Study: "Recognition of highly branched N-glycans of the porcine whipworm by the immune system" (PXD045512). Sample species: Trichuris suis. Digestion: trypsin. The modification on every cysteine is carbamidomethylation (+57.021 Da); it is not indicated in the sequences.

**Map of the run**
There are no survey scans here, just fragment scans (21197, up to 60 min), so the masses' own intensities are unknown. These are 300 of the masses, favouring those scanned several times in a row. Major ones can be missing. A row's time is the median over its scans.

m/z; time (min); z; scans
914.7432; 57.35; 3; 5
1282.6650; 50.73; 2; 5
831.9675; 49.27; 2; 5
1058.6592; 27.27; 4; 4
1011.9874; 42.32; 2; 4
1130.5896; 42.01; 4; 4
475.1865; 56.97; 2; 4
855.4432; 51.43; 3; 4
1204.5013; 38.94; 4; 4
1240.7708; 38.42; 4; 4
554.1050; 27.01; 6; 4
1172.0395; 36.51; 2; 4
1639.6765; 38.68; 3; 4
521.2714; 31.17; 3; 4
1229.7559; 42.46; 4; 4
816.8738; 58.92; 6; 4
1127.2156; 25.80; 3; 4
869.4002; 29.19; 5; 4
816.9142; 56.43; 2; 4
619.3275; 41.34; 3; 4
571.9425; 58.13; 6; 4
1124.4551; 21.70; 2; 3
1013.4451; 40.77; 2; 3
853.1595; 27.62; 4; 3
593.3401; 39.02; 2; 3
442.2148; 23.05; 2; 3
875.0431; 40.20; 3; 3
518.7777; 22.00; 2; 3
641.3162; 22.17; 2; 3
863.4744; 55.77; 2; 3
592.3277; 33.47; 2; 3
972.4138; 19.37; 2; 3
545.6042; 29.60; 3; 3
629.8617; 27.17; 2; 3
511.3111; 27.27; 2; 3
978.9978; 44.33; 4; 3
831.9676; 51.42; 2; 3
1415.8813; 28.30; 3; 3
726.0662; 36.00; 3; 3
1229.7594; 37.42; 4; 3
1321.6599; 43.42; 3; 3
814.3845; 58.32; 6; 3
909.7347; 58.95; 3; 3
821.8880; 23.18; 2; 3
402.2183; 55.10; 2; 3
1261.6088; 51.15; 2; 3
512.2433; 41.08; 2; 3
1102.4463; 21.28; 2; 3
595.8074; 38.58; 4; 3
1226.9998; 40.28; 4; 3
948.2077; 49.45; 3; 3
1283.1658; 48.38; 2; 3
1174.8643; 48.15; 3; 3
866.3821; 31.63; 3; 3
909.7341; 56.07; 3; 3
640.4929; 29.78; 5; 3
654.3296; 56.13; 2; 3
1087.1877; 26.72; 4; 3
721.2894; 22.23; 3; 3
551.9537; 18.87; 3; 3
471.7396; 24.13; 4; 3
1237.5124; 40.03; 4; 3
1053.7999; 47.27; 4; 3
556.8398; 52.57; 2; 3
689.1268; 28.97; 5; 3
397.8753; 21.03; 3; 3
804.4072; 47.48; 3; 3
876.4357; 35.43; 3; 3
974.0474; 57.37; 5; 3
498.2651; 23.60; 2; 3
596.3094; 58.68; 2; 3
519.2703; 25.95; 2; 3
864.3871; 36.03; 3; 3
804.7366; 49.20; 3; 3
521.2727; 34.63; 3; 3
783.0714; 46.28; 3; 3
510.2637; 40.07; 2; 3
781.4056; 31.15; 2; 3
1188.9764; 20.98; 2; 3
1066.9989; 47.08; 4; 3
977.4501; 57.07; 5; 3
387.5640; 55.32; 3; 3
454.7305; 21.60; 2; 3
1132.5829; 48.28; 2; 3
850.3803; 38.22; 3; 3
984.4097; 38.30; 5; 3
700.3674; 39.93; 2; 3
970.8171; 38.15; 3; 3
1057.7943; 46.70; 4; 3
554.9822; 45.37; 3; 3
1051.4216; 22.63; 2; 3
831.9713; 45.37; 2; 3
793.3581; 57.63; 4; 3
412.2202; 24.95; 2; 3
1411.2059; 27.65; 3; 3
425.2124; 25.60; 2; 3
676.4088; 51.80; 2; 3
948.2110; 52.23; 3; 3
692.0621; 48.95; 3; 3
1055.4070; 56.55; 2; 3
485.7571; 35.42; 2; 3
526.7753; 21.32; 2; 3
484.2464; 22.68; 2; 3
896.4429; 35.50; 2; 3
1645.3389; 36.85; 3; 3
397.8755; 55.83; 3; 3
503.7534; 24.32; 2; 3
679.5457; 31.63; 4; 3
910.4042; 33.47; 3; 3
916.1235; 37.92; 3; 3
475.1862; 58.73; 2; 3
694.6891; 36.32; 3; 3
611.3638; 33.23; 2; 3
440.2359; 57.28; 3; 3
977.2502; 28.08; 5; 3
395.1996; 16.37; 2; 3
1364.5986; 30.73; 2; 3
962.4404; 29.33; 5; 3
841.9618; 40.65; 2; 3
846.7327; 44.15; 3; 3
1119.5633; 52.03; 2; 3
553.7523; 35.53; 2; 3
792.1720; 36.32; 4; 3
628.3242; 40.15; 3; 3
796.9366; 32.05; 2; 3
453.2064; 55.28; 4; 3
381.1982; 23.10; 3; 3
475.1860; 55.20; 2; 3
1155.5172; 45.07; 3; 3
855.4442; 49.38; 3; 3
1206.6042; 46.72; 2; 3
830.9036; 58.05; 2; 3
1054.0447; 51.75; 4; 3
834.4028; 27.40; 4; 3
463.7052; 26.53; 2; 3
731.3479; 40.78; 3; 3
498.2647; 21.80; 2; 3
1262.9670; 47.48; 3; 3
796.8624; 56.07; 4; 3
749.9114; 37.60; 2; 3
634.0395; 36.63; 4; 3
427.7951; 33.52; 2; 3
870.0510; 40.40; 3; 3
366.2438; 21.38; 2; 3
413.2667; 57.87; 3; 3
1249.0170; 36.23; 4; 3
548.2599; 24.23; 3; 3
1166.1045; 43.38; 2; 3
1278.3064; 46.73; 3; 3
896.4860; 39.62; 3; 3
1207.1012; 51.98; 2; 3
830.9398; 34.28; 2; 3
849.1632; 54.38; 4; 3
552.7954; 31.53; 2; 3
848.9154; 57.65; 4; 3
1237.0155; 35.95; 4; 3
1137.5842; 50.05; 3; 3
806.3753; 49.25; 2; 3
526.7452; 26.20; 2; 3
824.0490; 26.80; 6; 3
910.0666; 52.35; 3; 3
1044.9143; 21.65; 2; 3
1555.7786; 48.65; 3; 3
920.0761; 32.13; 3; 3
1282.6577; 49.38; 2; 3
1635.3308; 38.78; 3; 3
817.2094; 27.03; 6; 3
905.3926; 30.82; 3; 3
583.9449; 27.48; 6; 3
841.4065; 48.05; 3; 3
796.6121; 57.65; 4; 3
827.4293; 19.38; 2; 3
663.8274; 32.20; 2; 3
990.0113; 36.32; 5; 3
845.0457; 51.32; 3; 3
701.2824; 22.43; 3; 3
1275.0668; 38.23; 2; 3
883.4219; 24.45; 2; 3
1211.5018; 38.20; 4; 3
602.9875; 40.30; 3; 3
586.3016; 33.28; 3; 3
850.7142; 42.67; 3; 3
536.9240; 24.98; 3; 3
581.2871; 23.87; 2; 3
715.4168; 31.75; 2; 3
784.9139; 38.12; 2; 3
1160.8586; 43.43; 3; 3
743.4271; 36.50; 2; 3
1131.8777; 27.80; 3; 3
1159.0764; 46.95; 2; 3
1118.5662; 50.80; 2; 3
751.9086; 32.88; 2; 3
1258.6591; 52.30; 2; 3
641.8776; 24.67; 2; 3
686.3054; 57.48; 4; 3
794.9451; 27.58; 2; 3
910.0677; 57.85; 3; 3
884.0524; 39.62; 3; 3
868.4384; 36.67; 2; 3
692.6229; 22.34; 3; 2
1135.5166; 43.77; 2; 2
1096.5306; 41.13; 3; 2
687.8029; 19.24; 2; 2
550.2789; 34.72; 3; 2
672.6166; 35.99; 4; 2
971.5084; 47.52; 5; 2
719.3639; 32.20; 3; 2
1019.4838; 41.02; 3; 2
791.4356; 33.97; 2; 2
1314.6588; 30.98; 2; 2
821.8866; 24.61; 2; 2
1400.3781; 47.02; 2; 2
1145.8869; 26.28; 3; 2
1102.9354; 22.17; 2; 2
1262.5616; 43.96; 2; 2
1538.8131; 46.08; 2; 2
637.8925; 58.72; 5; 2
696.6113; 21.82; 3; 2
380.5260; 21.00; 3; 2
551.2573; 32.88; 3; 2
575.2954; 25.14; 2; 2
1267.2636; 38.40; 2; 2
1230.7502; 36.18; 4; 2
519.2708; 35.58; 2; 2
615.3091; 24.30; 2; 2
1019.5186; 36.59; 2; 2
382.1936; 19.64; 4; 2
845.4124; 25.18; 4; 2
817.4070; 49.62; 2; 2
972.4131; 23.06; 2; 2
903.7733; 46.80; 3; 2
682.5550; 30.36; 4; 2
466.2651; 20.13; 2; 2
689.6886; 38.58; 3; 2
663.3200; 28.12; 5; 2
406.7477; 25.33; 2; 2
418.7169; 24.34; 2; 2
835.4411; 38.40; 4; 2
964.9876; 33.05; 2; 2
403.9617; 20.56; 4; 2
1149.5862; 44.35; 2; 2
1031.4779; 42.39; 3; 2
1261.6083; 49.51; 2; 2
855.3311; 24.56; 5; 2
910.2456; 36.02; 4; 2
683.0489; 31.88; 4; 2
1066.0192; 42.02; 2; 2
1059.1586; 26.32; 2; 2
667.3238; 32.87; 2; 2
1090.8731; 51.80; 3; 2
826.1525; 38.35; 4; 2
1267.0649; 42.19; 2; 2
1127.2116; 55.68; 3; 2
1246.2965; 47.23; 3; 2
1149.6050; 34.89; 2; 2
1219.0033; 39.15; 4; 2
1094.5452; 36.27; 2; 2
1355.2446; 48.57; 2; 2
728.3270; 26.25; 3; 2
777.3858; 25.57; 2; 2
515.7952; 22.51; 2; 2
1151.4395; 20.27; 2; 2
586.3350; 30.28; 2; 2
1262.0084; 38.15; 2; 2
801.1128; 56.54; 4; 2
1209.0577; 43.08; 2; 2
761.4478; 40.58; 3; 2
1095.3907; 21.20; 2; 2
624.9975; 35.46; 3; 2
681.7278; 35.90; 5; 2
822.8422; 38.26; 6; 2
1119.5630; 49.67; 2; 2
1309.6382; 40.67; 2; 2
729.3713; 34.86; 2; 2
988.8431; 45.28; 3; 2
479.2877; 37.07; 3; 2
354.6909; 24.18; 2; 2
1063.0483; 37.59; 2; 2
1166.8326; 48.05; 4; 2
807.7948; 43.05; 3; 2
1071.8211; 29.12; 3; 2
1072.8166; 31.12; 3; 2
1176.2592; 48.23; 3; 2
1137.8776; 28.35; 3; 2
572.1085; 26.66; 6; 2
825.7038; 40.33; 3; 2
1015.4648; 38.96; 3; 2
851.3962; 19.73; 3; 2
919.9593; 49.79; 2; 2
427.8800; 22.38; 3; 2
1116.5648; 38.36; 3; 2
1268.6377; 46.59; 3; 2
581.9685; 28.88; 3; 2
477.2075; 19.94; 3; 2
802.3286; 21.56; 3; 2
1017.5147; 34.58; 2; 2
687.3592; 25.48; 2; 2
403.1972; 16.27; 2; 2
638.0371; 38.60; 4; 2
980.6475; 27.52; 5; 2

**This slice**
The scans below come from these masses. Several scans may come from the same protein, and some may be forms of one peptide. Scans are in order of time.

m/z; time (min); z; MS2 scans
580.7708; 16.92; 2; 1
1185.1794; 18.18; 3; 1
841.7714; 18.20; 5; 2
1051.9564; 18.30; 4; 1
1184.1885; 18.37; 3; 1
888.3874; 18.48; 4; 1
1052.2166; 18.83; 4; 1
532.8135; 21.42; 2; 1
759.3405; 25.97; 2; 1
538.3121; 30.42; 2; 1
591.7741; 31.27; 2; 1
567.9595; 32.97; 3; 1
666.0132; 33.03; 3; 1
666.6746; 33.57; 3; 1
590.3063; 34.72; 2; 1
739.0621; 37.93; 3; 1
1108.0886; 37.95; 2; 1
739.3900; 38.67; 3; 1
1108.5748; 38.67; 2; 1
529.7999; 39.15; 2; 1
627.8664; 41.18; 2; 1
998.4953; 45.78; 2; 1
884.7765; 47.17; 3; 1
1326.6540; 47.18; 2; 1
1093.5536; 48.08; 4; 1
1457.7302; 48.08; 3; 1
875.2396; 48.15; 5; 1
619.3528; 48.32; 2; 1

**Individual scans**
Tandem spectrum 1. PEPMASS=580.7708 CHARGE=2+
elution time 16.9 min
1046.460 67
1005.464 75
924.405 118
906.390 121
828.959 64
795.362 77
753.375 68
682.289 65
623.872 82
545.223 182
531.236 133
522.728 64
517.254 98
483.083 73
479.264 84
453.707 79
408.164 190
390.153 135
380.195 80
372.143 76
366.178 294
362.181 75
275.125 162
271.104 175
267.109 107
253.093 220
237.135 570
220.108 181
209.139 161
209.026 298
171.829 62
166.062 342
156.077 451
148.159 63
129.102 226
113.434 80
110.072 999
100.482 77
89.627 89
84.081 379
Matched peaks: H immonium at 110.072; b(2) at 237.135; y(1) at 156.077; b(3) at 366.178; y(2)-H2O at 253.093; y(3) at 408.164; y(4) at 545.223; y(2) at 271.104; internal HH at 275.125; a(2) at 209.139; y(3)-H2O at 390.153; y(8)(2+) at 531.236; y(7)-H2O at 906.390; y(7) at 924.405; internal HE at 267.109; internal HELH at 517.254; b(4) at 479.264; internal HEL at 380.195; y(7)-H2O(2+) at 453.707; y(6) at 795.362; b(8) at 1005.464; internal HEL-H2O at 362.181; b(6) at 753.375; y(5) at 682.289
Shortlist:
1. VHELHHHDH	0.99
Protein: Uncharacterized protein (M514_10152, A0A085N0C9)

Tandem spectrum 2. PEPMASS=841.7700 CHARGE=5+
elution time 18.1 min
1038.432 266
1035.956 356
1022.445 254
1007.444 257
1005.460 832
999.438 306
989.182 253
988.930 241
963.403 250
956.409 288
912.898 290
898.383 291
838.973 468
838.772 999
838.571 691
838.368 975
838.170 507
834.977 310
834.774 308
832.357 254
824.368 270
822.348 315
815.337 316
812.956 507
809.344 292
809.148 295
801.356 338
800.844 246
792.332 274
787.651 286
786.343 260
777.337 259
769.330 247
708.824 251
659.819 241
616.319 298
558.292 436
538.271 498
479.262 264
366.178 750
Compared with scan 1, the neutral mass is about 3044.29 Da heavier. Recurring here: that scan's b(3), b(4) and b(8).
Matched peaks: precursor-NH3(5+) iso2 at 838.772; precursor-NH3(5+) at 838.368; b(8) at 1005.460; b(3) at 366.178; precursor-NH3(5+) iso1 at 838.571; precursor-H2O(5+) at 838.170; y(8)(2+) at 538.271; precursor-NH3(5+) iso3 at 838.973; y(4) at 558.292; b(17)(2+) at 1035.956; y(17)(2+) at 999.438; b(5) at 616.319; b(4) at 479.262; b(11)(2+) at 708.824; y(10)(2+) at 659.819
Shortlist:
1. VHELHHHDHHHHHGEGHHSSSSSEDKDHHKDHHHK	0.90
Protein: Uncharacterized protein (M514_10152, A0A085N0C9)

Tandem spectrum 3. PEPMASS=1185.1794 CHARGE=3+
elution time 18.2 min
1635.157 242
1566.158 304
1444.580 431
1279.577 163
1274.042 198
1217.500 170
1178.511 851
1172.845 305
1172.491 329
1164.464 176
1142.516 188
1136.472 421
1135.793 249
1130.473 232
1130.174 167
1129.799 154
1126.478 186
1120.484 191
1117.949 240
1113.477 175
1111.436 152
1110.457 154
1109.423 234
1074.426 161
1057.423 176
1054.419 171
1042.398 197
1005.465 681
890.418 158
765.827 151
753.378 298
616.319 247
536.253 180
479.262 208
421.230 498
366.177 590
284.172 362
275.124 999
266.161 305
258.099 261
Matched peaks: internal HH at 275.124; precursor-NH3(3+) at 1178.511; b(8) at 1005.465; b(3) at 366.177; y(3) at 421.230; y(20)(2+) at 1136.472; y(2) at 284.172; y(2)-H2O at 266.161; b(6) at 753.378; b(5) at 616.319; b(4) at 479.262; b(9) at 1142.516; y(4) at 536.253; b(10) at 1279.577; y(7)-H2O at 890.418
Shortlist:
1. VHELHHHDHHHHHGEGHHSSSSSEDKDHHK as its M+3 isotope	0.90
Protein: Uncharacterized protein (M514_10152, A0A085N0C9)

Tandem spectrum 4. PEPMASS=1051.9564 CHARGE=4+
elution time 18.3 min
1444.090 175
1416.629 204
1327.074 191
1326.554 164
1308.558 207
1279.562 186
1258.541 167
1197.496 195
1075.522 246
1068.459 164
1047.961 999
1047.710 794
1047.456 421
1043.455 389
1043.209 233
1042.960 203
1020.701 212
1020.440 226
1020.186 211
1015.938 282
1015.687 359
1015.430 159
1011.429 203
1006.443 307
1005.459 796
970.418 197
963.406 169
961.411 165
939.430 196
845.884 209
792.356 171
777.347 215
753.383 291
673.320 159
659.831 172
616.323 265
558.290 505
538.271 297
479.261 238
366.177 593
Same neutral mass as scan 2, at another charge and at about the same time. Recurring here: scan 2's b(3), b(4), b(5), b(8), y(4), y(8)(2+) and y(10)(2+).
Matched peaks: precursor-NH3(4+) iso1 at 1047.961; b(8) at 1005.459; precursor-NH3(4+) at 1047.710; b(3) at 366.177; y(4) at 558.290; precursor-H2O(4+) at 1047.456; y(8)(2+) at 538.271; b(6) at 753.383; b(5) at 616.323; y(8) at 1075.522; b(4) at 479.261; b(12)(2+) at 777.347; b(13)(2+) at 845.884; b(11) at 1416.629; b(10) at 1279.562; b(25)(2+) at 1444.090; y(10)(2+) at 659.831; y(23)(2+) at 1326.554; y(5) at 673.320
Shortlist:
1. VHELHHHDHHHHHGEGHHSSSSSEDKDHHKDHHHK	0.90
Protein: Uncharacterized protein (M514_10152, A0A085N0C9)

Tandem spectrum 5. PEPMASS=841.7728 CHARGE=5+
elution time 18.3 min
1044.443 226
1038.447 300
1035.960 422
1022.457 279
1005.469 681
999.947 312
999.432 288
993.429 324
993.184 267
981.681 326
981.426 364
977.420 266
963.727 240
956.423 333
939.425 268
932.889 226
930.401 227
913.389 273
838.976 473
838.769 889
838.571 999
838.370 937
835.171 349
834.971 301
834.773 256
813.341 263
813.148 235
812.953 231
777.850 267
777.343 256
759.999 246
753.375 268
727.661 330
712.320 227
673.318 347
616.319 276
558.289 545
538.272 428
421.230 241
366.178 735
Same precursor as scan 2 and at about the same time. Recurring here: that scan's b(3), b(5), b(8), b(17)(2+), y(4), y(8)(2+) and y(17)(2+).
Matched peaks: precursor-NH3(5+) iso1 at 838.571; precursor-NH3(5+) at 838.370; precursor-NH3(5+) iso2 at 838.769; b(3) at 366.178; b(8) at 1005.469; y(4) at 558.289; precursor-NH3(5+) iso3 at 838.976; y(8)(2+) at 538.272; b(17)(2+) at 1035.960; y(5) at 673.318; y(17)(2+) at 999.432; b(5) at 616.319; b(6) at 753.375; b(12)(2+) iso1 at 777.850; b(12)(2+) at 777.343; y(3) at 421.230; y(18)(3+) at 712.320; y(24)(3+) at 930.401
Shortlist:
1. VHELHHHDHHHHHGEGHHSSSSSEDKDHHKDHHHK	0.90
Protein: Uncharacterized protein (M514_10152, A0A085N0C9)

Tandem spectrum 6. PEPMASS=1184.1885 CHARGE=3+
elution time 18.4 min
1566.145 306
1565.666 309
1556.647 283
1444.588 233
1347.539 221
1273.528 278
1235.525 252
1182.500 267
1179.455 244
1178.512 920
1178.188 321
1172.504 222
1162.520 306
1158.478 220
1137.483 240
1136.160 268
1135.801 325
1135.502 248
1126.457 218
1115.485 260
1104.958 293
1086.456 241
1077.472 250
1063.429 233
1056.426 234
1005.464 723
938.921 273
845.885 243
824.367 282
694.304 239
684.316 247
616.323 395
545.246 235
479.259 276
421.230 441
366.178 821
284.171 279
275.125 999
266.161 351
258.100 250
Against scan 4, this peptide measures about 654.25 Da lighter. Shared peaks include scan 4's b(3), b(4), b(5), b(8) and b(13)(2+).
Matched peaks: internal HH at 275.125; precursor-NH3(3+) at 1178.512; b(3) at 366.178; b(8) at 1005.464; y(3) at 421.230; b(5) at 616.323; y(2)-H2O at 266.161; precursor-H2O(3+) at 1178.188; b(27)(2+) at 1565.666; b(27)-H2O(2+) at 1556.647; y(2) at 284.171; y(22)(2+) at 1273.528; b(4) at 479.259; b(15)(2+) at 938.921; b(20)-H2O(2+) at 1182.500; b(13)(2+) at 845.885
Shortlist:
1. VHELHHHDHHHHHGEGHHSSSSSEDKDHHK	0.90
Protein: Uncharacterized protein (M514_10152, A0A085N0C9)

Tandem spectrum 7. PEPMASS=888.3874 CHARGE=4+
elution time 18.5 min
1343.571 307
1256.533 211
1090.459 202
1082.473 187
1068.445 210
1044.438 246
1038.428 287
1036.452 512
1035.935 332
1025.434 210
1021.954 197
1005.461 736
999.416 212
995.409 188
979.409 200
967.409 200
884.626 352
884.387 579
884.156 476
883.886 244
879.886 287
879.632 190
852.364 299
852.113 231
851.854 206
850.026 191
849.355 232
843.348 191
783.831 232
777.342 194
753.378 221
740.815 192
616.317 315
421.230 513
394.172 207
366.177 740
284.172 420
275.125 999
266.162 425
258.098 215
Same neutral mass as scan 6, at another charge and at about the same time. The peaks in common include that scan's b(3), b(5), b(8), y(2) and y(3).
Matched peaks: internal HH at 275.125; b(3) at 366.177; b(8) at 1005.461; y(3) at 421.230; y(2) at 284.172; b(17)(2+) at 1035.935; b(5) at 616.317; y(12) at 1343.571; precursor-H2O(4+) at 883.886; y(22)(3+) at 849.355; b(6) at 753.378; y(18)(2+) at 999.416; y(11) at 1256.533; b(16)(2+) at 967.409; b(12)(2+) at 777.342; y(13)(2+) at 740.815; y(9) at 1082.473
Shortlist:
1. VHELHHHDHHHHHGEGHHSSSSSEDKDHHK	0.90
Protein: Uncharacterized protein (M514_10152, A0A085N0C9)

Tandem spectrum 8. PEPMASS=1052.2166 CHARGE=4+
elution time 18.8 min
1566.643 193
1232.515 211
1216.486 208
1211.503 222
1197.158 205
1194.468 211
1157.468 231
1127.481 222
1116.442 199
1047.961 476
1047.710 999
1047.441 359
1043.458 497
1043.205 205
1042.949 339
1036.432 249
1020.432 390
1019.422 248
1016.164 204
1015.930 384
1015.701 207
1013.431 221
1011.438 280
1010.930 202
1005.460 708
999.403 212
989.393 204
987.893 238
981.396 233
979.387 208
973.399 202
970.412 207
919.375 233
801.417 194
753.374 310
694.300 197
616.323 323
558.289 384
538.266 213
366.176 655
Matched peaks: precursor-NH3(4+) at 1047.710; b(8) at 1005.460; b(3) at 366.176; precursor-NH3(4+) iso1 at 1047.961; y(4) at 558.289; precursor-H2O(4+) at 1047.441; b(5) at 616.323; b(6) at 753.374; y(19)-H2O(2+) at 1127.481; y(8)(2+) at 538.266; y(30)(3+) at 1197.158; y(6) at 801.417
Shortlist:
1. VHELHHHDHHHHHGEGHHSSSSSEDKDHHKDHHHK as its M+1 isotope	0.60
Protein: Uncharacterized protein (M514_10152, A0A085N0C9), if the peptide is right

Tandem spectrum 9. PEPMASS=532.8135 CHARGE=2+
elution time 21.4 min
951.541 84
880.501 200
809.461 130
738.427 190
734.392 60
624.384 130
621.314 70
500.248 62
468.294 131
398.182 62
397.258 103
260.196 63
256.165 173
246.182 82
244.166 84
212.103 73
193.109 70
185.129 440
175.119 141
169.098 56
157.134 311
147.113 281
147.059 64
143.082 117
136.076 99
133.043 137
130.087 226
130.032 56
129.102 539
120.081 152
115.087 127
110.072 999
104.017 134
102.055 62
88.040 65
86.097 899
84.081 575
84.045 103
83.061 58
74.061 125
Matched peaks: H immonium at 110.072; L/I immonium at 86.097; K-NH3 immonium at 84.081; y(1)-H2O at 129.102; b(2) at 185.129; a(2) at 157.134; y(1) at 147.113; y(1)-NH3 at 130.087; y(9) at 880.501; y(7) at 738.427; b(3) at 256.165; y(4) at 468.294; y(6) at 624.384; y(8) at 809.461; internal AA-CO at 115.087; internal AA at 143.082; y(3) at 397.258; y(10) at 951.541; y(2) at 260.196
Shortlist:
1. IAAANGVAHIK	0.99
Protein: phosphoglucomutase (alpha-D-glucose-1,6-bisphosphate-dependent) (M513_02034, A0A085N298)

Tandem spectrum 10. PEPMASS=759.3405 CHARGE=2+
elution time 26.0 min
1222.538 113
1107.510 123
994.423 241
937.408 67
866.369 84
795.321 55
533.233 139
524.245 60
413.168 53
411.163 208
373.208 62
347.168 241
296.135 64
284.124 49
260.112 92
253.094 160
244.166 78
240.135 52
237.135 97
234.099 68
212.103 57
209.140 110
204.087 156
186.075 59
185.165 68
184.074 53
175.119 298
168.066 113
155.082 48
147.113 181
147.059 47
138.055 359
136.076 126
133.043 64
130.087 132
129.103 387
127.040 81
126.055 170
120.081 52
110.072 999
Matched peaks: H immonium at 110.072; y(1) at 175.119; y(10) at 994.423; y(3) at 347.168; b(4) at 411.163; internal HD at 253.094; y(5) at 533.233; y(11) at 1107.510; y(12) at 1222.538; y(8) at 866.369; y(9) at 937.408; b(3) at 296.135; b(5) at 524.245; y(7) at 795.321; F immonium at 120.081
Shortlist:
1. GTHDLGAAFDADGDR	0.90
Protein: phosphoglucomutase (alpha-D-glucose-1,6-bisphosphate-dependent) (M513_02034, A0A085N298)

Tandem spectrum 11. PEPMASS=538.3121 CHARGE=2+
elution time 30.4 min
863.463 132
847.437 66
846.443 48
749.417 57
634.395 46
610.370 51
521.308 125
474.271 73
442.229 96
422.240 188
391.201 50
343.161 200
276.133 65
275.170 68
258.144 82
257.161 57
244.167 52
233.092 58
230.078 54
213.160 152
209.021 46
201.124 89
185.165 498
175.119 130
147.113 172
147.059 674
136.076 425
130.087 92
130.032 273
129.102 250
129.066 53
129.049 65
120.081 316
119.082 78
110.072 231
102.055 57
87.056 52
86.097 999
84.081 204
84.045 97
Matched peaks: L/I immonium at 86.097; a(2) at 185.165; F immonium at 120.081; y(1)-H2O at 129.102; K-NH3 immonium at 84.081; internal LND at 343.161; y(3) at 422.240; y(1) at 147.113; b(2) at 213.160; y(7) at 863.463; y(4) at 521.308; Q-NH3 immonium at 84.045; b(4) at 442.229; y(1)-NH3 at 130.087; y(2)-NH3 at 258.144; y(2) at 275.170; internal FQ at 276.133; y(6) at 749.417; y(2)-H2O at 257.161; internal ND at 230.078; N immonium at 87.056; y(7)-NH3 at 846.443; y(5) at 634.395
Shortlist:
1. VLNDIVFQK	0.99
Protein: phosphoglucomutase (alpha-D-glucose-1,6-bisphosphate-dependent) (M513_02034, A0A085N298)

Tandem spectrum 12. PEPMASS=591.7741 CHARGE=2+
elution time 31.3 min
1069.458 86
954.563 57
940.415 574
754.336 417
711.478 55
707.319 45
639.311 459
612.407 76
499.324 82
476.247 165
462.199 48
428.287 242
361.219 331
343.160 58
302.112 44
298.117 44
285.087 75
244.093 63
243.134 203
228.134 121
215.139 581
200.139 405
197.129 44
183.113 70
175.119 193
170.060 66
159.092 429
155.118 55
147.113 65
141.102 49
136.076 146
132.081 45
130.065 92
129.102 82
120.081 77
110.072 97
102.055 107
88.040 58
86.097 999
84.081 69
Matched peaks: L/I immonium at 86.097; a(2) at 215.139; y(7) at 940.415; y(5) at 639.311; W immonium at 159.092; y(6) at 754.336; y(3) at 361.219; b(2) at 243.134; y(1) at 175.119; y(4) at 476.247; Y immonium at 136.076; E immonium at 102.055; y(8) at 1069.458; D immonium at 88.040; y(7)-NH3(2+) at 462.199; internal WD at 302.112
Shortlist:
1. LEWDYDSVR	0.99
Protein: Carbonic anhydrase (M513_02885, A0A085MFW1)

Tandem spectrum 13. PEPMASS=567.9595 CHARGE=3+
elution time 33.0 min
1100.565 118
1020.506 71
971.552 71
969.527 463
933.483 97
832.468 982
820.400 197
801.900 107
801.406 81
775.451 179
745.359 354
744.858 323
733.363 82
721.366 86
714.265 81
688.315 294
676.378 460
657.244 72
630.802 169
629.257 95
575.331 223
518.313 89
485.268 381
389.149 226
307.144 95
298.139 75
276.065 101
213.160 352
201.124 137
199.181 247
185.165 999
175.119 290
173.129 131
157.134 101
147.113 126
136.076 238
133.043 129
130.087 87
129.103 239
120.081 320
Matched peaks: a(2) at 185.165; y(8) at 832.468; y(9) at 969.527; y(6) at 676.378; y(9)(2+) at 485.268; y(13)(2+) iso1 at 745.359; b(2) at 213.160; y(13)(2+) at 744.858; F immonium at 120.081; y(12)(2+) at 688.315; y(1) at 175.119; internal IDC at 389.149; y(5) at 575.331; y(7) at 775.451; y(11)(2+) at 630.802; internal VT at 201.124; internal VT-CO at 173.129; C(cam) immonium at 133.043; y(10) at 1100.565; internal DC at 276.065; y(4) at 518.313; y(14)(2+) at 801.406
Shortlist:
1. VLIDCMHGVTGPFVR as its M+1 isotope	0.99
Protein: phosphoglucomutase (alpha-D-glucose-1,6-bisphosphate-dependent) (M513_02034, A0A085N298)

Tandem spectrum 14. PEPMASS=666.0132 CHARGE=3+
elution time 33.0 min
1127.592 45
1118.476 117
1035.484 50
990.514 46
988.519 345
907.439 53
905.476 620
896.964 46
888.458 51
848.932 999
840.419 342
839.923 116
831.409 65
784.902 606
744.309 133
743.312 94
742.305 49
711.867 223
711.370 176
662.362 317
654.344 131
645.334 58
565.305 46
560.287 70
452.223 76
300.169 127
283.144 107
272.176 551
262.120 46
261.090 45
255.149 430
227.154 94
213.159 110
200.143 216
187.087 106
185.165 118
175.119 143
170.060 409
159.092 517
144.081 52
Matched peaks: y(13)(2+) at 848.932; y(14)(2+) at 905.476; y(12)(2+) at 784.902; a(2) at 272.176; W immonium at 159.092; y(8) at 988.519; y(13)-NH3(2+) at 840.419; y(5) at 662.362; y(11)(2+) iso1 at 711.867; y(11)(2+) at 711.370; y(1) at 175.119; y(10)(2+) at 654.344; b(2) at 300.169; y(13)-H2O(2+) at 839.923; y(3) at 452.223; y(5)-NH3 at 645.334; y(14)-NH3(2+) at 896.964; y(4) at 565.305; internal FN at 262.120; y(9)-NH3 at 1127.592
Shortlist:
1. WLQFNYRPTQPLYNR	0.99
Protein: Carbonic anhydrase (M513_02885, A0A085MFW1)

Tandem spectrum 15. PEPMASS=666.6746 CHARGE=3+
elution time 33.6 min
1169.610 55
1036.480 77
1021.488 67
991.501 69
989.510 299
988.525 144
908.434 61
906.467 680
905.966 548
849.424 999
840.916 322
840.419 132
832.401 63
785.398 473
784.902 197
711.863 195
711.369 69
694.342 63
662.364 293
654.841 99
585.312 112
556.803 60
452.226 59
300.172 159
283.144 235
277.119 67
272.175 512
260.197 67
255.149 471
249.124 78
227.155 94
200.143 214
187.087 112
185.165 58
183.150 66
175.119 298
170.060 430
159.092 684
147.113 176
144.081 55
Matched peaks: y(13)(2+) at 849.424; W immonium at 159.092; y(14)(2+) iso1 at 906.467; y(14)(2+) at 905.966; a(2) at 272.175; y(12)(2+) at 785.398; y(13)-NH3(2+) at 840.916; y(8) at 989.510; y(1) at 175.119; y(5) at 662.364; y(11)(2+) at 711.863; b(2) at 300.172; y(13)-H2O(2+) at 840.419; y(10)(2+) at 654.841; y(3) at 452.226
Shortlist:
1. WLQFNYRPTQ[Deamidated]PLYNR as its M+1 isotope	0.75
2. WLQFN[Deamidated]YRPTQPLYNR as its M+1 isotope	0.10
Protein: Carbonic anhydrase (M513_02885, A0A085MFW1)

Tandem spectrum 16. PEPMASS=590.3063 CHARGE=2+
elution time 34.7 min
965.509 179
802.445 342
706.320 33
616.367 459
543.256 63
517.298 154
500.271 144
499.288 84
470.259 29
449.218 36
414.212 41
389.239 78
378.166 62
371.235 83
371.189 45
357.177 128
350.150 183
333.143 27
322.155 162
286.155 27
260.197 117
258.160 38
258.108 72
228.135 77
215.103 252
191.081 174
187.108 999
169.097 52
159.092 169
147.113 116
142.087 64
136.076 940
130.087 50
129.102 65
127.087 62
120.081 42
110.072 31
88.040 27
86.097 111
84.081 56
Matched peaks: a(2) at 187.108; Y immonium at 136.076; y(5) at 616.367; y(6) at 802.445; b(2) at 215.103; internal YW at 350.150; y(7) at 965.509; W immonium at 159.092; internal YW-CO at 322.155; y(4) at 517.298; y(4)-NH3 at 500.271; internal VQE at 357.177; y(2) at 260.197; y(1) at 147.113; L/I immonium at 86.097; y(4)-H2O at 499.288; y(3) at 389.239; internal VQ at 228.135; internal QE at 258.108; y(1)-H2O at 129.102; internal WVQE at 543.256; b(3) at 378.166; K-NH3 immonium at 84.081; y(1)-NH3 at 130.087; internal QEL at 371.189; internal WVQ at 414.212; internal WV-CO at 258.160; internal VYW at 449.218; internal VQEL at 470.259; a(1) at 88.040; internal WV at 286.155
Shortlist:
1. DVYWVQELK	0.99
Protein: Carbonic anhydrase (M513_02885, A0A085MFW1)

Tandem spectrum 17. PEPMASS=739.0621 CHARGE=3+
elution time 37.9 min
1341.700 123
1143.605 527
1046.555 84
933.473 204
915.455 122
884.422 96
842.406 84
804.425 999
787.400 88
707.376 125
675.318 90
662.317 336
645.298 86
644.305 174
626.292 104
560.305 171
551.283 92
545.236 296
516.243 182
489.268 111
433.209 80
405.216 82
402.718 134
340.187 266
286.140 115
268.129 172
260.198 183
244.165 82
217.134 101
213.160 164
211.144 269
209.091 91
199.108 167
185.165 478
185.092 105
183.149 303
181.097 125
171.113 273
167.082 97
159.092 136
Matched peaks: y(7) at 804.425; y(10) at 1143.605; a(2) at 185.165; internal PSTFTQ at 662.317; internal PL-CO at 183.149; internal PFAND at 545.236; internal PT-CO at 171.113; internal PL at 211.144; internal PLE at 340.187; y(8) at 933.473; y(2) at 260.198; internal PST-H2O at 268.129; y(5) at 560.305; internal PT at 199.108; b(2) at 213.160; y(7)(2+) at 402.718; internal PT-H2O at 181.097; y(6) at 707.376; y(12) at 1341.700; y(8)-H2O at 915.455; internal PST at 286.140; y(4) at 489.268; internal PS at 185.092; internal PS-H2O at 167.082; y(7)-NH3 at 787.400; y(9) at 1046.555; internal PSTF at 433.209
Shortlist:
1. LVPSTFTQPTPLEPFANDIK	0.99
Protein: Carbonic anhydrase (M513_02885, A0A085MFW1)

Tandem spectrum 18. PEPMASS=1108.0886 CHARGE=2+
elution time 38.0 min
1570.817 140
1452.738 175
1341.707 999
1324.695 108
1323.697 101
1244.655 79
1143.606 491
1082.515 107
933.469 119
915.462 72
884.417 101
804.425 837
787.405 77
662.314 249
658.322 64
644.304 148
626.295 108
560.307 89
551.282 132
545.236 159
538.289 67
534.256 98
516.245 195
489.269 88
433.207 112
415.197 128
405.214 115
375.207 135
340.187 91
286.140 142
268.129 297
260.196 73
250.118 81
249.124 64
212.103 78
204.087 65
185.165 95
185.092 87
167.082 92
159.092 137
Same neutral mass as scan 17, at another charge and at about the same time. Shared peaks include that scan's y(2), y(4), y(5), y(7), y(8), y(10) and y(12).
Matched peaks: y(12) at 1341.707; y(7) at 804.425; y(10) at 1143.606; internal PST-H2O at 268.129; internal PSTFTQ at 662.314; y(13)-NH3 at 1452.738; internal PFAND at 545.236; internal PST at 286.140; y(14) at 1570.817; y(8) at 933.469; internal PSTF at 433.207; y(12)-NH3 at 1324.695; y(12)-H2O at 1323.697; internal PSTFT at 534.256; a(2) at 185.165; internal PS-H2O at 167.082; internal PLE at 340.187; y(5) at 560.307; y(4) at 489.269; internal PS at 185.092; y(11) at 1244.655; y(7)-NH3 at 787.405; y(2) at 260.196; y(8)-H2O at 915.462; internal PTPLE at 538.289; internal PFANDI at 658.322; internal TF at 249.124
Shortlist:
1. LVPSTFTQPTPLEPFANDIK	0.90
Protein: Carbonic anhydrase (M513_02885, A0A085MFW1)

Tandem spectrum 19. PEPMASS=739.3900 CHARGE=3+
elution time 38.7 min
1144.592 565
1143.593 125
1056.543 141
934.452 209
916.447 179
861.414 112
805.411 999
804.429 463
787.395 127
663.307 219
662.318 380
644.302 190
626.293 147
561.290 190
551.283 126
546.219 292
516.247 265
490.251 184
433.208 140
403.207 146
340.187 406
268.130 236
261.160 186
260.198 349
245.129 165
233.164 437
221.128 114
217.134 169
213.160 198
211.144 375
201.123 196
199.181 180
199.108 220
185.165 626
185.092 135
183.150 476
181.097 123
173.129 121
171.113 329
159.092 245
Relative to scan 17, this peptide measures about 0.98 Da heavier. Recurring here: scan 17's b(2) and y(2). Moved by the same mass, divided by the ion's charge: that scan's y(4) to 490.251, y(5) to 561.290, y(7) to 805.411, y(7)(2+) to 403.207, y(8) to 934.452.
Matched peaks: y(7) at 805.411; a(2) at 185.165; y(10) at 1144.592; internal PLE at 340.187; internal PSTFTQ at 662.318; y(2) at 260.198; internal PFAN[Deamidated]D at 546.219; y(8) at 934.452; b(2) at 213.160; y(5) at 561.290; y(4) at 490.251; y(8)-H2O at 916.447; y(7)(2+) at 403.207; internal PSTF at 433.208; y(7)-H2O at 787.395
Shortlist:
1. LVPSTFTQPTPLEPFAN[Deamidated]DIK	0.85
Protein: Carbonic anhydrase (M513_02885, A0A085MFW1)

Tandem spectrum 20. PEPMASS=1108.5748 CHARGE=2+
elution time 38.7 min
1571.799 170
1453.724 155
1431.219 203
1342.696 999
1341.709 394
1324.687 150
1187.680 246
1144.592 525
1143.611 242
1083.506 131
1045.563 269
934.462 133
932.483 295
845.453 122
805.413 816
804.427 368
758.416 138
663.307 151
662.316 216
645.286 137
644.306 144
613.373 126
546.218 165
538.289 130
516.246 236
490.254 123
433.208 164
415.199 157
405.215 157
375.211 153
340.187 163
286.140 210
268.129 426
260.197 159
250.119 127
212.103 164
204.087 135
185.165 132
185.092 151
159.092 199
The same neutral mass as scan 19, at another charge and at about the same time. Recurring here: scan 19's y(2), y(4), y(7), y(8) and y(10).
Matched peaks: y(12) at 1342.696; y(7) at 805.413; y(10) at 1144.592; internal PST-H2O at 268.129; internal PSTFTQ at 662.316; internal PST at 286.140; y(14) at 1571.799; internal PFAN[Deamidated]D at 546.218; internal PSTF at 433.208; internal PLE at 340.187; y(2) at 260.197; y(13)-NH3 at 1453.724; y(12)-H2O at 1324.687; y(8) at 934.462; a(2) at 185.165; internal PTPLE at 538.289; y(4) at 490.254
Shortlist:
1. LVPSTFTQPTPLEPFAN[Deamidated]DIK	0.85
Protein: Carbonic anhydrase (M513_02885, A0A085MFW1)

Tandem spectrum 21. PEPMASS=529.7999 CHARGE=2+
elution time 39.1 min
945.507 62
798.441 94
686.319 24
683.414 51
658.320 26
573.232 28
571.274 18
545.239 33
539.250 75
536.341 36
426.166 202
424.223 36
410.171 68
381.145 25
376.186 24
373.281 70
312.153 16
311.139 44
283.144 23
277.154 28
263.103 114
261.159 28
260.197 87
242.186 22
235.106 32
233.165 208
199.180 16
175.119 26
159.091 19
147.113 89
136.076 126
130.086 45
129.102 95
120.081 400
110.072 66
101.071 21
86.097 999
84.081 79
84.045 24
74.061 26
Matched peaks: L/I immonium at 86.097; F immonium at 120.081; a(2) at 233.165; internal DFY at 426.166; Y immonium at 136.076; internal FD at 263.103; y(1)-H2O at 129.102; y(6) at 798.441; y(1) at 147.113; y(2) at 260.197; K-NH3 immonium at 84.081; internal DFYL at 539.250; y(3) at 373.281; internal FDF at 410.171; y(7) at 945.507; y(5) at 683.414; y(1)-NH3 at 130.086; internal FY at 311.139; y(4) at 536.341; internal FYL at 424.223; internal FD-CO at 235.106; internal FDFY at 573.232; internal YL at 277.154; b(2) at 261.159; a(5) at 658.320; b(3) at 376.186; b(5) at 686.319; internal FY-CO at 283.144; y(2)-H2O at 242.186
Shortlist:
1. IFDFYLLK	0.99
Protein: phosphoglucomutase (alpha-D-glucose-1,6-bisphosphate-dependent) (M513_02034, A0A085N298)

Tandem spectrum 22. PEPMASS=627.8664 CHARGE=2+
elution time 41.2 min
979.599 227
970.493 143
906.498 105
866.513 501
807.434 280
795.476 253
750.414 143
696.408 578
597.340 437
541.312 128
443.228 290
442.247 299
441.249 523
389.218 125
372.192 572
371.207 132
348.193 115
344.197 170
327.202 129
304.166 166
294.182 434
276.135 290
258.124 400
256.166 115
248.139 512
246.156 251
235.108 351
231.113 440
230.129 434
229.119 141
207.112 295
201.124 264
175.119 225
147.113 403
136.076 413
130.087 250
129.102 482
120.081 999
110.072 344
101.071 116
Matched peaks: F immonium at 120.081; y(6) at 696.408; b(3)-NH3 at 372.192; y(3) at 441.249; a(2) at 248.139; y(8) at 866.513; y(1)-H2O at 129.102; y(5) at 597.340; y(2) at 294.182; y(1) at 147.113; b(2)-H2O at 258.124; b(4)-H2O at 442.247; b(4)-NH3 at 443.228; b(2) at 276.135; y(7) at 795.476; y(1)-NH3 at 130.087; y(9) at 979.599; internal GVF at 304.166; b(3)-H2O at 371.207; internal AVVG at 327.202; b(5)-H2O at 541.312; b(3) at 389.218; a(1) at 101.071; internal VVG at 256.166
Shortlist:
1. QFIAVVGVFFK	0.99
Protein: Carbonic anhydrase (M513_02885, A0A085MFW1)

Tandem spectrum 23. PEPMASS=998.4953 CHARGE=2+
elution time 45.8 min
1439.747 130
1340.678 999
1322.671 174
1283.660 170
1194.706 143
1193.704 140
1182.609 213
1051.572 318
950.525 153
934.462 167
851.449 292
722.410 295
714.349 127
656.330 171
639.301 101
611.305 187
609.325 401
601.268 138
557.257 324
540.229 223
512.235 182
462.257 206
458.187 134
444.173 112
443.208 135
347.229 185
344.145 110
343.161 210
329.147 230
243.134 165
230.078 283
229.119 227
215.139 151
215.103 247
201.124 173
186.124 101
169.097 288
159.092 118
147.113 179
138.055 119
Matched peaks: y(12) at 1340.678; y(5) at 609.325; b(5) at 557.257; y(9) at 1051.572; y(6) at 722.410; y(7) at 851.449; internal DN at 230.078; b(2) at 215.103; internal DNV at 329.147; internal DI at 229.119; b(5)-NH3 at 540.229; y(10) at 1182.609; internal IDN at 343.161; y(4) at 462.257; y(3) at 347.229; y(1) at 147.113; y(12)-H2O at 1322.671; internal TV at 201.124; b(6) at 656.330; y(11) at 1283.660; internal EI at 243.134; y(8) at 950.525; internal EI-CO at 215.139; internal DIDN at 458.187; y(13) at 1439.747; internal DID at 344.145; b(6)-NH3 at 639.301
Shortlist:
1. VDIDNVGTMTVEIFDSIK	0.90
Protein: phosphoglucomutase (alpha-D-glucose-1,6-bisphosphate-dependent) (M513_02034, A0A085N298)

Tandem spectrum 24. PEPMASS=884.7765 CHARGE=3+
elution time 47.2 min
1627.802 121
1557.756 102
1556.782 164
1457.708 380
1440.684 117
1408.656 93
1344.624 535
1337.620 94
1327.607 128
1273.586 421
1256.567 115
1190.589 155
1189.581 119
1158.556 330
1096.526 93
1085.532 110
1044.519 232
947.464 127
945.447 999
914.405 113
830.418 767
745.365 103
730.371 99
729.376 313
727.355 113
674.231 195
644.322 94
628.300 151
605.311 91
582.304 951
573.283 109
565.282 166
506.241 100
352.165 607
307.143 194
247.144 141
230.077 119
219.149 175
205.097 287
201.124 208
Matched peaks: y(7) at 945.447; y(4) at 582.304; y(6) at 830.418; b(3) at 352.165; y(11) at 1344.624; y(10) at 1273.586; y(12) at 1457.708; y(9) at 1158.556; y(5) at 729.376; b(2) at 205.097; y(8) at 1044.519; internal VT at 201.124; internal FV-CO at 219.149; y(4)-NH3 at 565.282; y(13) at 1556.782; internal FV at 247.144; y(11)-NH3 at 1327.607; y(14) at 1627.802; internal DN at 230.077; y(12)-NH3 at 1440.684; y(10)-NH3 at 1256.567; b(11) at 1096.526; b(6)-H2O at 605.311
Shortlist:
1. GFFVTASDSLAVLADNVDTFPYFR	0.90
Protein: phosphoglucomutase (alpha-D-glucose-1,6-bisphosphate-dependent) (M513_02034, A0A085N298)

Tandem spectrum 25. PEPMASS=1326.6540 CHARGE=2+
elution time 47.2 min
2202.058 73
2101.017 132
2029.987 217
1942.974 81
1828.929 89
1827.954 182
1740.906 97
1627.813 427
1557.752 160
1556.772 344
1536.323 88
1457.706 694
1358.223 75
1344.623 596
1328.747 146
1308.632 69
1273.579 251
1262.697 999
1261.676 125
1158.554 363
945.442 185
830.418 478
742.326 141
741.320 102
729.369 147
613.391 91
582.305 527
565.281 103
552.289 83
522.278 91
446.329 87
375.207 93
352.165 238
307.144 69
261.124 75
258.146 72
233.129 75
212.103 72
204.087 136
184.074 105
The same neutral mass as scan 24, in a different charge state and at about the same time. Shared peaks include that scan's y(6), y(7), y(9), y(10), y(11), y(12), y(13) and y(14).
Matched peaks: y(12) at 1457.706; y(11) at 1344.623; y(4) at 582.305; y(6) at 830.418; y(14) at 1627.813; y(9) at 1158.554; y(13) at 1556.772; y(10) at 1273.579; b(3) at 352.165; y(18) at 2029.987; y(7) at 945.442; y(16) at 1827.954; y(5) at 729.369; y(19) at 2101.017; y(4)-NH3 at 565.281; y(15) at 1740.906; b(5) at 552.289; y(17) at 1942.974; internal PY at 261.124; internal PY-CO at 233.129; y(20) at 2202.058
Shortlist:
1. GFFVTASDSLAVLADNVDTFPYFR	0.99
Protein: phosphoglucomutase (alpha-D-glucose-1,6-bisphosphate-dependent) (M513_02034, A0A085N298)

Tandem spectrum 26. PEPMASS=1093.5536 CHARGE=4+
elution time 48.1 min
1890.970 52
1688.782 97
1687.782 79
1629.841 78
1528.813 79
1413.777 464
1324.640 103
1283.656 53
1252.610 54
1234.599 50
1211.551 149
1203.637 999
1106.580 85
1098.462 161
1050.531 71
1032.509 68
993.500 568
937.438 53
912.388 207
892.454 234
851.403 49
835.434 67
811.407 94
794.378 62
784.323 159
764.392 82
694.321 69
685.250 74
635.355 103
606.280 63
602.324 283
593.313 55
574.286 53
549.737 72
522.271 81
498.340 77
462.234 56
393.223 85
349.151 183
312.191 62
Matched peaks: y(11) at 1203.637; y(9) at 993.500; y(13) at 1413.777; y(11)(2+) at 602.324; y(8) at 892.454; b(3) at 349.151; y(5) at 635.355; b(7) at 811.407; y(3) at 393.223; y(10) at 1106.580; y(6) at 764.392; y(4) at 522.271; y(14) at 1528.813; y(15) at 1629.841; b(10)-H2O at 1050.531; b(6)-H2O at 694.321; y(7) at 835.434; internal PIT at 312.191; b(7)-NH3 at 794.378; b(4) at 462.234; y(11)-H2O(2+) at 593.313; b(12)-H2O at 1252.610; b(9)-H2O at 937.438; b(8)-NH3 at 851.403
Shortlist:
1. NSFISYVGSLTTPPCSENVQWILFTDPIPITGAELEAFR as its M+1 isotope	0.80
2. NSFISYVGSLTTPPCSEN[Deamidated]VQWILFTDPIPITGAELEAFR	0.05
A deamidated peptide is hard to tell from a heavier isotope of the unmodified one.
Protein: Carbonic anhydrase (M513_02885, A0A085MFW1)

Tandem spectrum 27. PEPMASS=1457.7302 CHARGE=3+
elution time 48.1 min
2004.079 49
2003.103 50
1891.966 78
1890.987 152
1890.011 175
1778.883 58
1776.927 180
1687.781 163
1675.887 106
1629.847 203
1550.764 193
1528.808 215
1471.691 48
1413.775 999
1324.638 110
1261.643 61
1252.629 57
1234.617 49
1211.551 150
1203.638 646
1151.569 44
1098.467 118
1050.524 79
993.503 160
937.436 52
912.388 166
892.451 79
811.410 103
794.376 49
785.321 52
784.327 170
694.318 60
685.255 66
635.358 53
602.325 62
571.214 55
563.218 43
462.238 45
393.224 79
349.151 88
Matched peaks: y(13) at 1413.775; y(11) at 1203.638; y(14) at 1528.808; y(15) at 1629.847; y(27)(2+) at 1550.764; y(16) at 1776.927; y(17) at 1890.011; y(9) at 993.503; b(7) at 811.410; b(3) at 349.151; b(10)-H2O at 1050.524; y(3) at 393.224; y(8) at 892.451; y(11)(2+) at 602.325; b(6)-H2O at 694.318; b(12)-H2O at 1252.629; y(5) at 635.358; b(9)-H2O at 937.436; y(18) at 2003.103; b(7)-NH3 at 794.376; b(4) at 462.238; b(11)-H2O at 1151.569
Shortlist:
1. NSFISYVGSLTTPPCSENVQWILFTDPIPITGAELEAFR as its M+1 isotope	0.85
Protein: Carbonic anhydrase (M513_02885, A0A085MFW1)

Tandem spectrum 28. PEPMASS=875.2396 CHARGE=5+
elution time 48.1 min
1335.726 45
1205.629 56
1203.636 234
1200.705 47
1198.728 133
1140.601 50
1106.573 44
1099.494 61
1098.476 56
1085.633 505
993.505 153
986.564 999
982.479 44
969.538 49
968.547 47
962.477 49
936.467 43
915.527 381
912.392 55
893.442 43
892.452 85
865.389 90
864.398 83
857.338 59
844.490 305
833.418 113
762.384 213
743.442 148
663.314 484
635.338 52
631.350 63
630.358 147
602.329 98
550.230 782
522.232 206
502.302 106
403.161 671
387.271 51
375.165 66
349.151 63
Matched peaks: y(11) at 1203.636; y(9) at 993.505; y(11)(2+) at 602.329; y(8) at 892.452; b(3) at 349.151; y(10) at 1106.573
Shortlist:
1. NSFISYVGSLTTPPCSENVQWILFTDPIPITGAELEAFR as its M+2 isotope	0.40
2. NSFISYVGSLTTPPCSEN[Deamidated]VQWILFTDPIPITGAELEAFR as its M+1 isotope	0.15
A deamidated peptide is hard to tell from a heavier isotope of the unmodified one.
Protein: Carbonic anhydrase (M513_02885, A0A085MFW1), if the peptide is right

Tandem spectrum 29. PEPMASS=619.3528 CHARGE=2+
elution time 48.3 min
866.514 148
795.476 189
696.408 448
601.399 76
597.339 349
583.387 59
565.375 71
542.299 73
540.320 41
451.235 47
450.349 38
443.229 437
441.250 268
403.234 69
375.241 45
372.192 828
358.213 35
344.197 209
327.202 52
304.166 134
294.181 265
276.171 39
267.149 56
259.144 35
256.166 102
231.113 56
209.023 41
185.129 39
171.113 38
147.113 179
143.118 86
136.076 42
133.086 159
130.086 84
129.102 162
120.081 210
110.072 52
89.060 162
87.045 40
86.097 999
Compared with scan 22, this peptide measures about 17.03 Da lighter. Recurring here: that scan's y(1), y(2), y(3), y(5), y(6), y(7) and y(8). Shifted by that mass: scan 22's b(3) to 372.192.
Matched peaks: L/I immonium at 86.097; b(3) at 372.192; y(6) at 696.408; b(4) at 443.229; y(5) at 597.339; y(3) at 441.250; y(2) at 294.181; F immonium at 120.081; a(3) at 344.197; y(7) at 795.476; y(1) at 147.113; y(1)-H2O at 129.102; y(8) at 866.514; internal GVF at 304.166; internal VVG at 256.166; internal AV-CO at 143.118; y(1)-NH3 at 130.086; b(5) at 542.299; internal VGVF at 403.234; a(2) at 231.113; internal AVVG at 327.202; internal GVFF at 451.235; y(4) at 540.320; internal IA at 185.129; y(2)-H2O at 276.171; internal AV at 171.113
Shortlist:
1. [Gln->pyro-Glu]-QFIAVVGVFFK	0.99
Protein: Carbonic anhydrase (M513_02885, A0A085MFW1)

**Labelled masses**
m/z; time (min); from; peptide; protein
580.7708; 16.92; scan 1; VHELHHHDH; Uncharacterized protein (A0A085N0C9)
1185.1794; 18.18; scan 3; VHELHHHDHHHHHGEGHHSSSSSEDKDHHK as its M+3 isotope; Uncharacterized protein (A0A085N0C9)
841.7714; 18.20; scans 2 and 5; VHELHHHDHHHHHGEGHHSSSSSEDKDHHKDHHHK; Uncharacterized protein (A0A085N0C9)
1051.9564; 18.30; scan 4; VHELHHHDHHHHHGEGHHSSSSSEDKDHHKDHHHK; Uncharacterized protein (A0A085N0C9)
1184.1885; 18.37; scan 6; VHELHHHDHHHHHGEGHHSSSSSEDKDHHK; Uncharacterized protein (A0A085N0C9)
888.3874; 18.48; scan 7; VHELHHHDHHHHHGEGHHSSSSSEDKDHHK; Uncharacterized protein (A0A085N0C9)
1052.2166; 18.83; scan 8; VHELHHHDHHHHHGEGHHSSSSSEDKDHHKDHHHK as its M+1 isotope (uncertain); Uncharacterized protein (A0A085N0C9), if the peptide is right
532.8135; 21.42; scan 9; IAAANGVAHIK; phosphoglucomutase (alpha-D-glucose-1,6-bisphosphate-dependent) (A0A085N298)
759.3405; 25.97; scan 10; GTHDLGAAFDADGDR; phosphoglucomutase (alpha-D-glucose-1,6-bisphosphate-dependent) (A0A085N298)
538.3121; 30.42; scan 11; VLNDIVFQK; phosphoglucomutase (alpha-D-glucose-1,6-bisphosphate-dependent) (A0A085N298)
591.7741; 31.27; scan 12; LEWDYDSVR; Carbonic anhydrase (A0A085MFW1)
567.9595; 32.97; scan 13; VLIDCMHGVTGPFVR as its M+1 isotope; phosphoglucomutase (alpha-D-glucose-1,6-bisphosphate-dependent) (A0A085N298)
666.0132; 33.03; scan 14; WLQFNYRPTQPLYNR; Carbonic anhydrase (A0A085MFW1)
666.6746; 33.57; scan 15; WLQFNYRPTQ[Deamidated]PLYNR as its M+1 isotope (uncertain); Carbonic anhydrase (A0A085MFW1)
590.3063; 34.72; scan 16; DVYWVQELK; Carbonic anhydrase (A0A085MFW1)
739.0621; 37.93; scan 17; LVPSTFTQPTPLEPFANDIK; Carbonic anhydrase (A0A085MFW1)
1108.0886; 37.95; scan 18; LVPSTFTQPTPLEPFANDIK; Carbonic anhydrase (A0A085MFW1)
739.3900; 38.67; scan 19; LVPSTFTQPTPLEPFAN[Deamidated]DIK; Carbonic anhydrase (A0A085MFW1)
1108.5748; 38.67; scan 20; LVPSTFTQPTPLEPFAN[Deamidated]DIK; Carbonic anhydrase (A0A085MFW1)
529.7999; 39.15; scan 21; IFDFYLLK; phosphoglucomutase (alpha-D-glucose-1,6-bisphosphate-dependent) (A0A085N298)
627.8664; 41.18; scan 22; QFIAVVGVFFK; Carbonic anhydrase (A0A085MFW1)
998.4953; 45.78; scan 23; VDIDNVGTMTVEIFDSIK; phosphoglucomutase (alpha-D-glucose-1,6-bisphosphate-dependent) (A0A085N298)
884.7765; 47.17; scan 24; GFFVTASDSLAVLADNVDTFPYFR; phosphoglucomutase (alpha-D-glucose-1,6-bisphosphate-dependent) (A0A085N298)
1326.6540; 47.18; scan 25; GFFVTASDSLAVLADNVDTFPYFR; phosphoglucomutase (alpha-D-glucose-1,6-bisphosphate-dependent) (A0A085N298)
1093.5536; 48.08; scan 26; NSFISYVGSLTTPPCSENVQWILFTDPIPITGAELEAFR as its M+1 isotope (uncertain); Carbonic anhydrase (A0A085MFW1)
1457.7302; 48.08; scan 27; NSFISYVGSLTTPPCSENVQWILFTDPIPITGAELEAFR as its M+1 isotope; Carbonic anhydrase (A0A085MFW1)
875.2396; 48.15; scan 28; NSFISYVGSLTTPPCSENVQWILFTDPIPITGAELEAFR as its M+2 isotope (only a guess); Carbonic anhydrase (A0A085MFW1), if the peptide is right
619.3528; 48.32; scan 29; [Gln->pyro-Glu]-QFIAVVGVFFK; Carbonic anhydrase (A0A085MFW1)

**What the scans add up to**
- Scans 1, 2, 3, 4, 5, 6 and 7: 3 peptides of Uncharacterized protein (M514_10152, A0A085N0C9). These scans cover residues 370-404 of its 408 residues. Scan 8 may belong here too.
- Scans 9, 10, 11, 13, 21, 23, 24 and 25: 7 peptides of phosphoglucomutase (alpha-D-glucose-1,6-bisphosphate-dependent) (M513_02034, A0A085N298). These scans cover residues 69-77, 81-91, 179-196, 205-212, 226-240, 284-298 and 306-329 of its 562 residues.
- Scans 12, 14, 15, 16, 17, 18, 19, 20, 22, 26, 27 and 29: 6 peptides of Carbonic anhydrase (M513_02885, A0A085MFW1). These scans cover residues 172-180, 311-341, 367-405 and 418-441 of its 471 residues. Scan 28 may belong here too.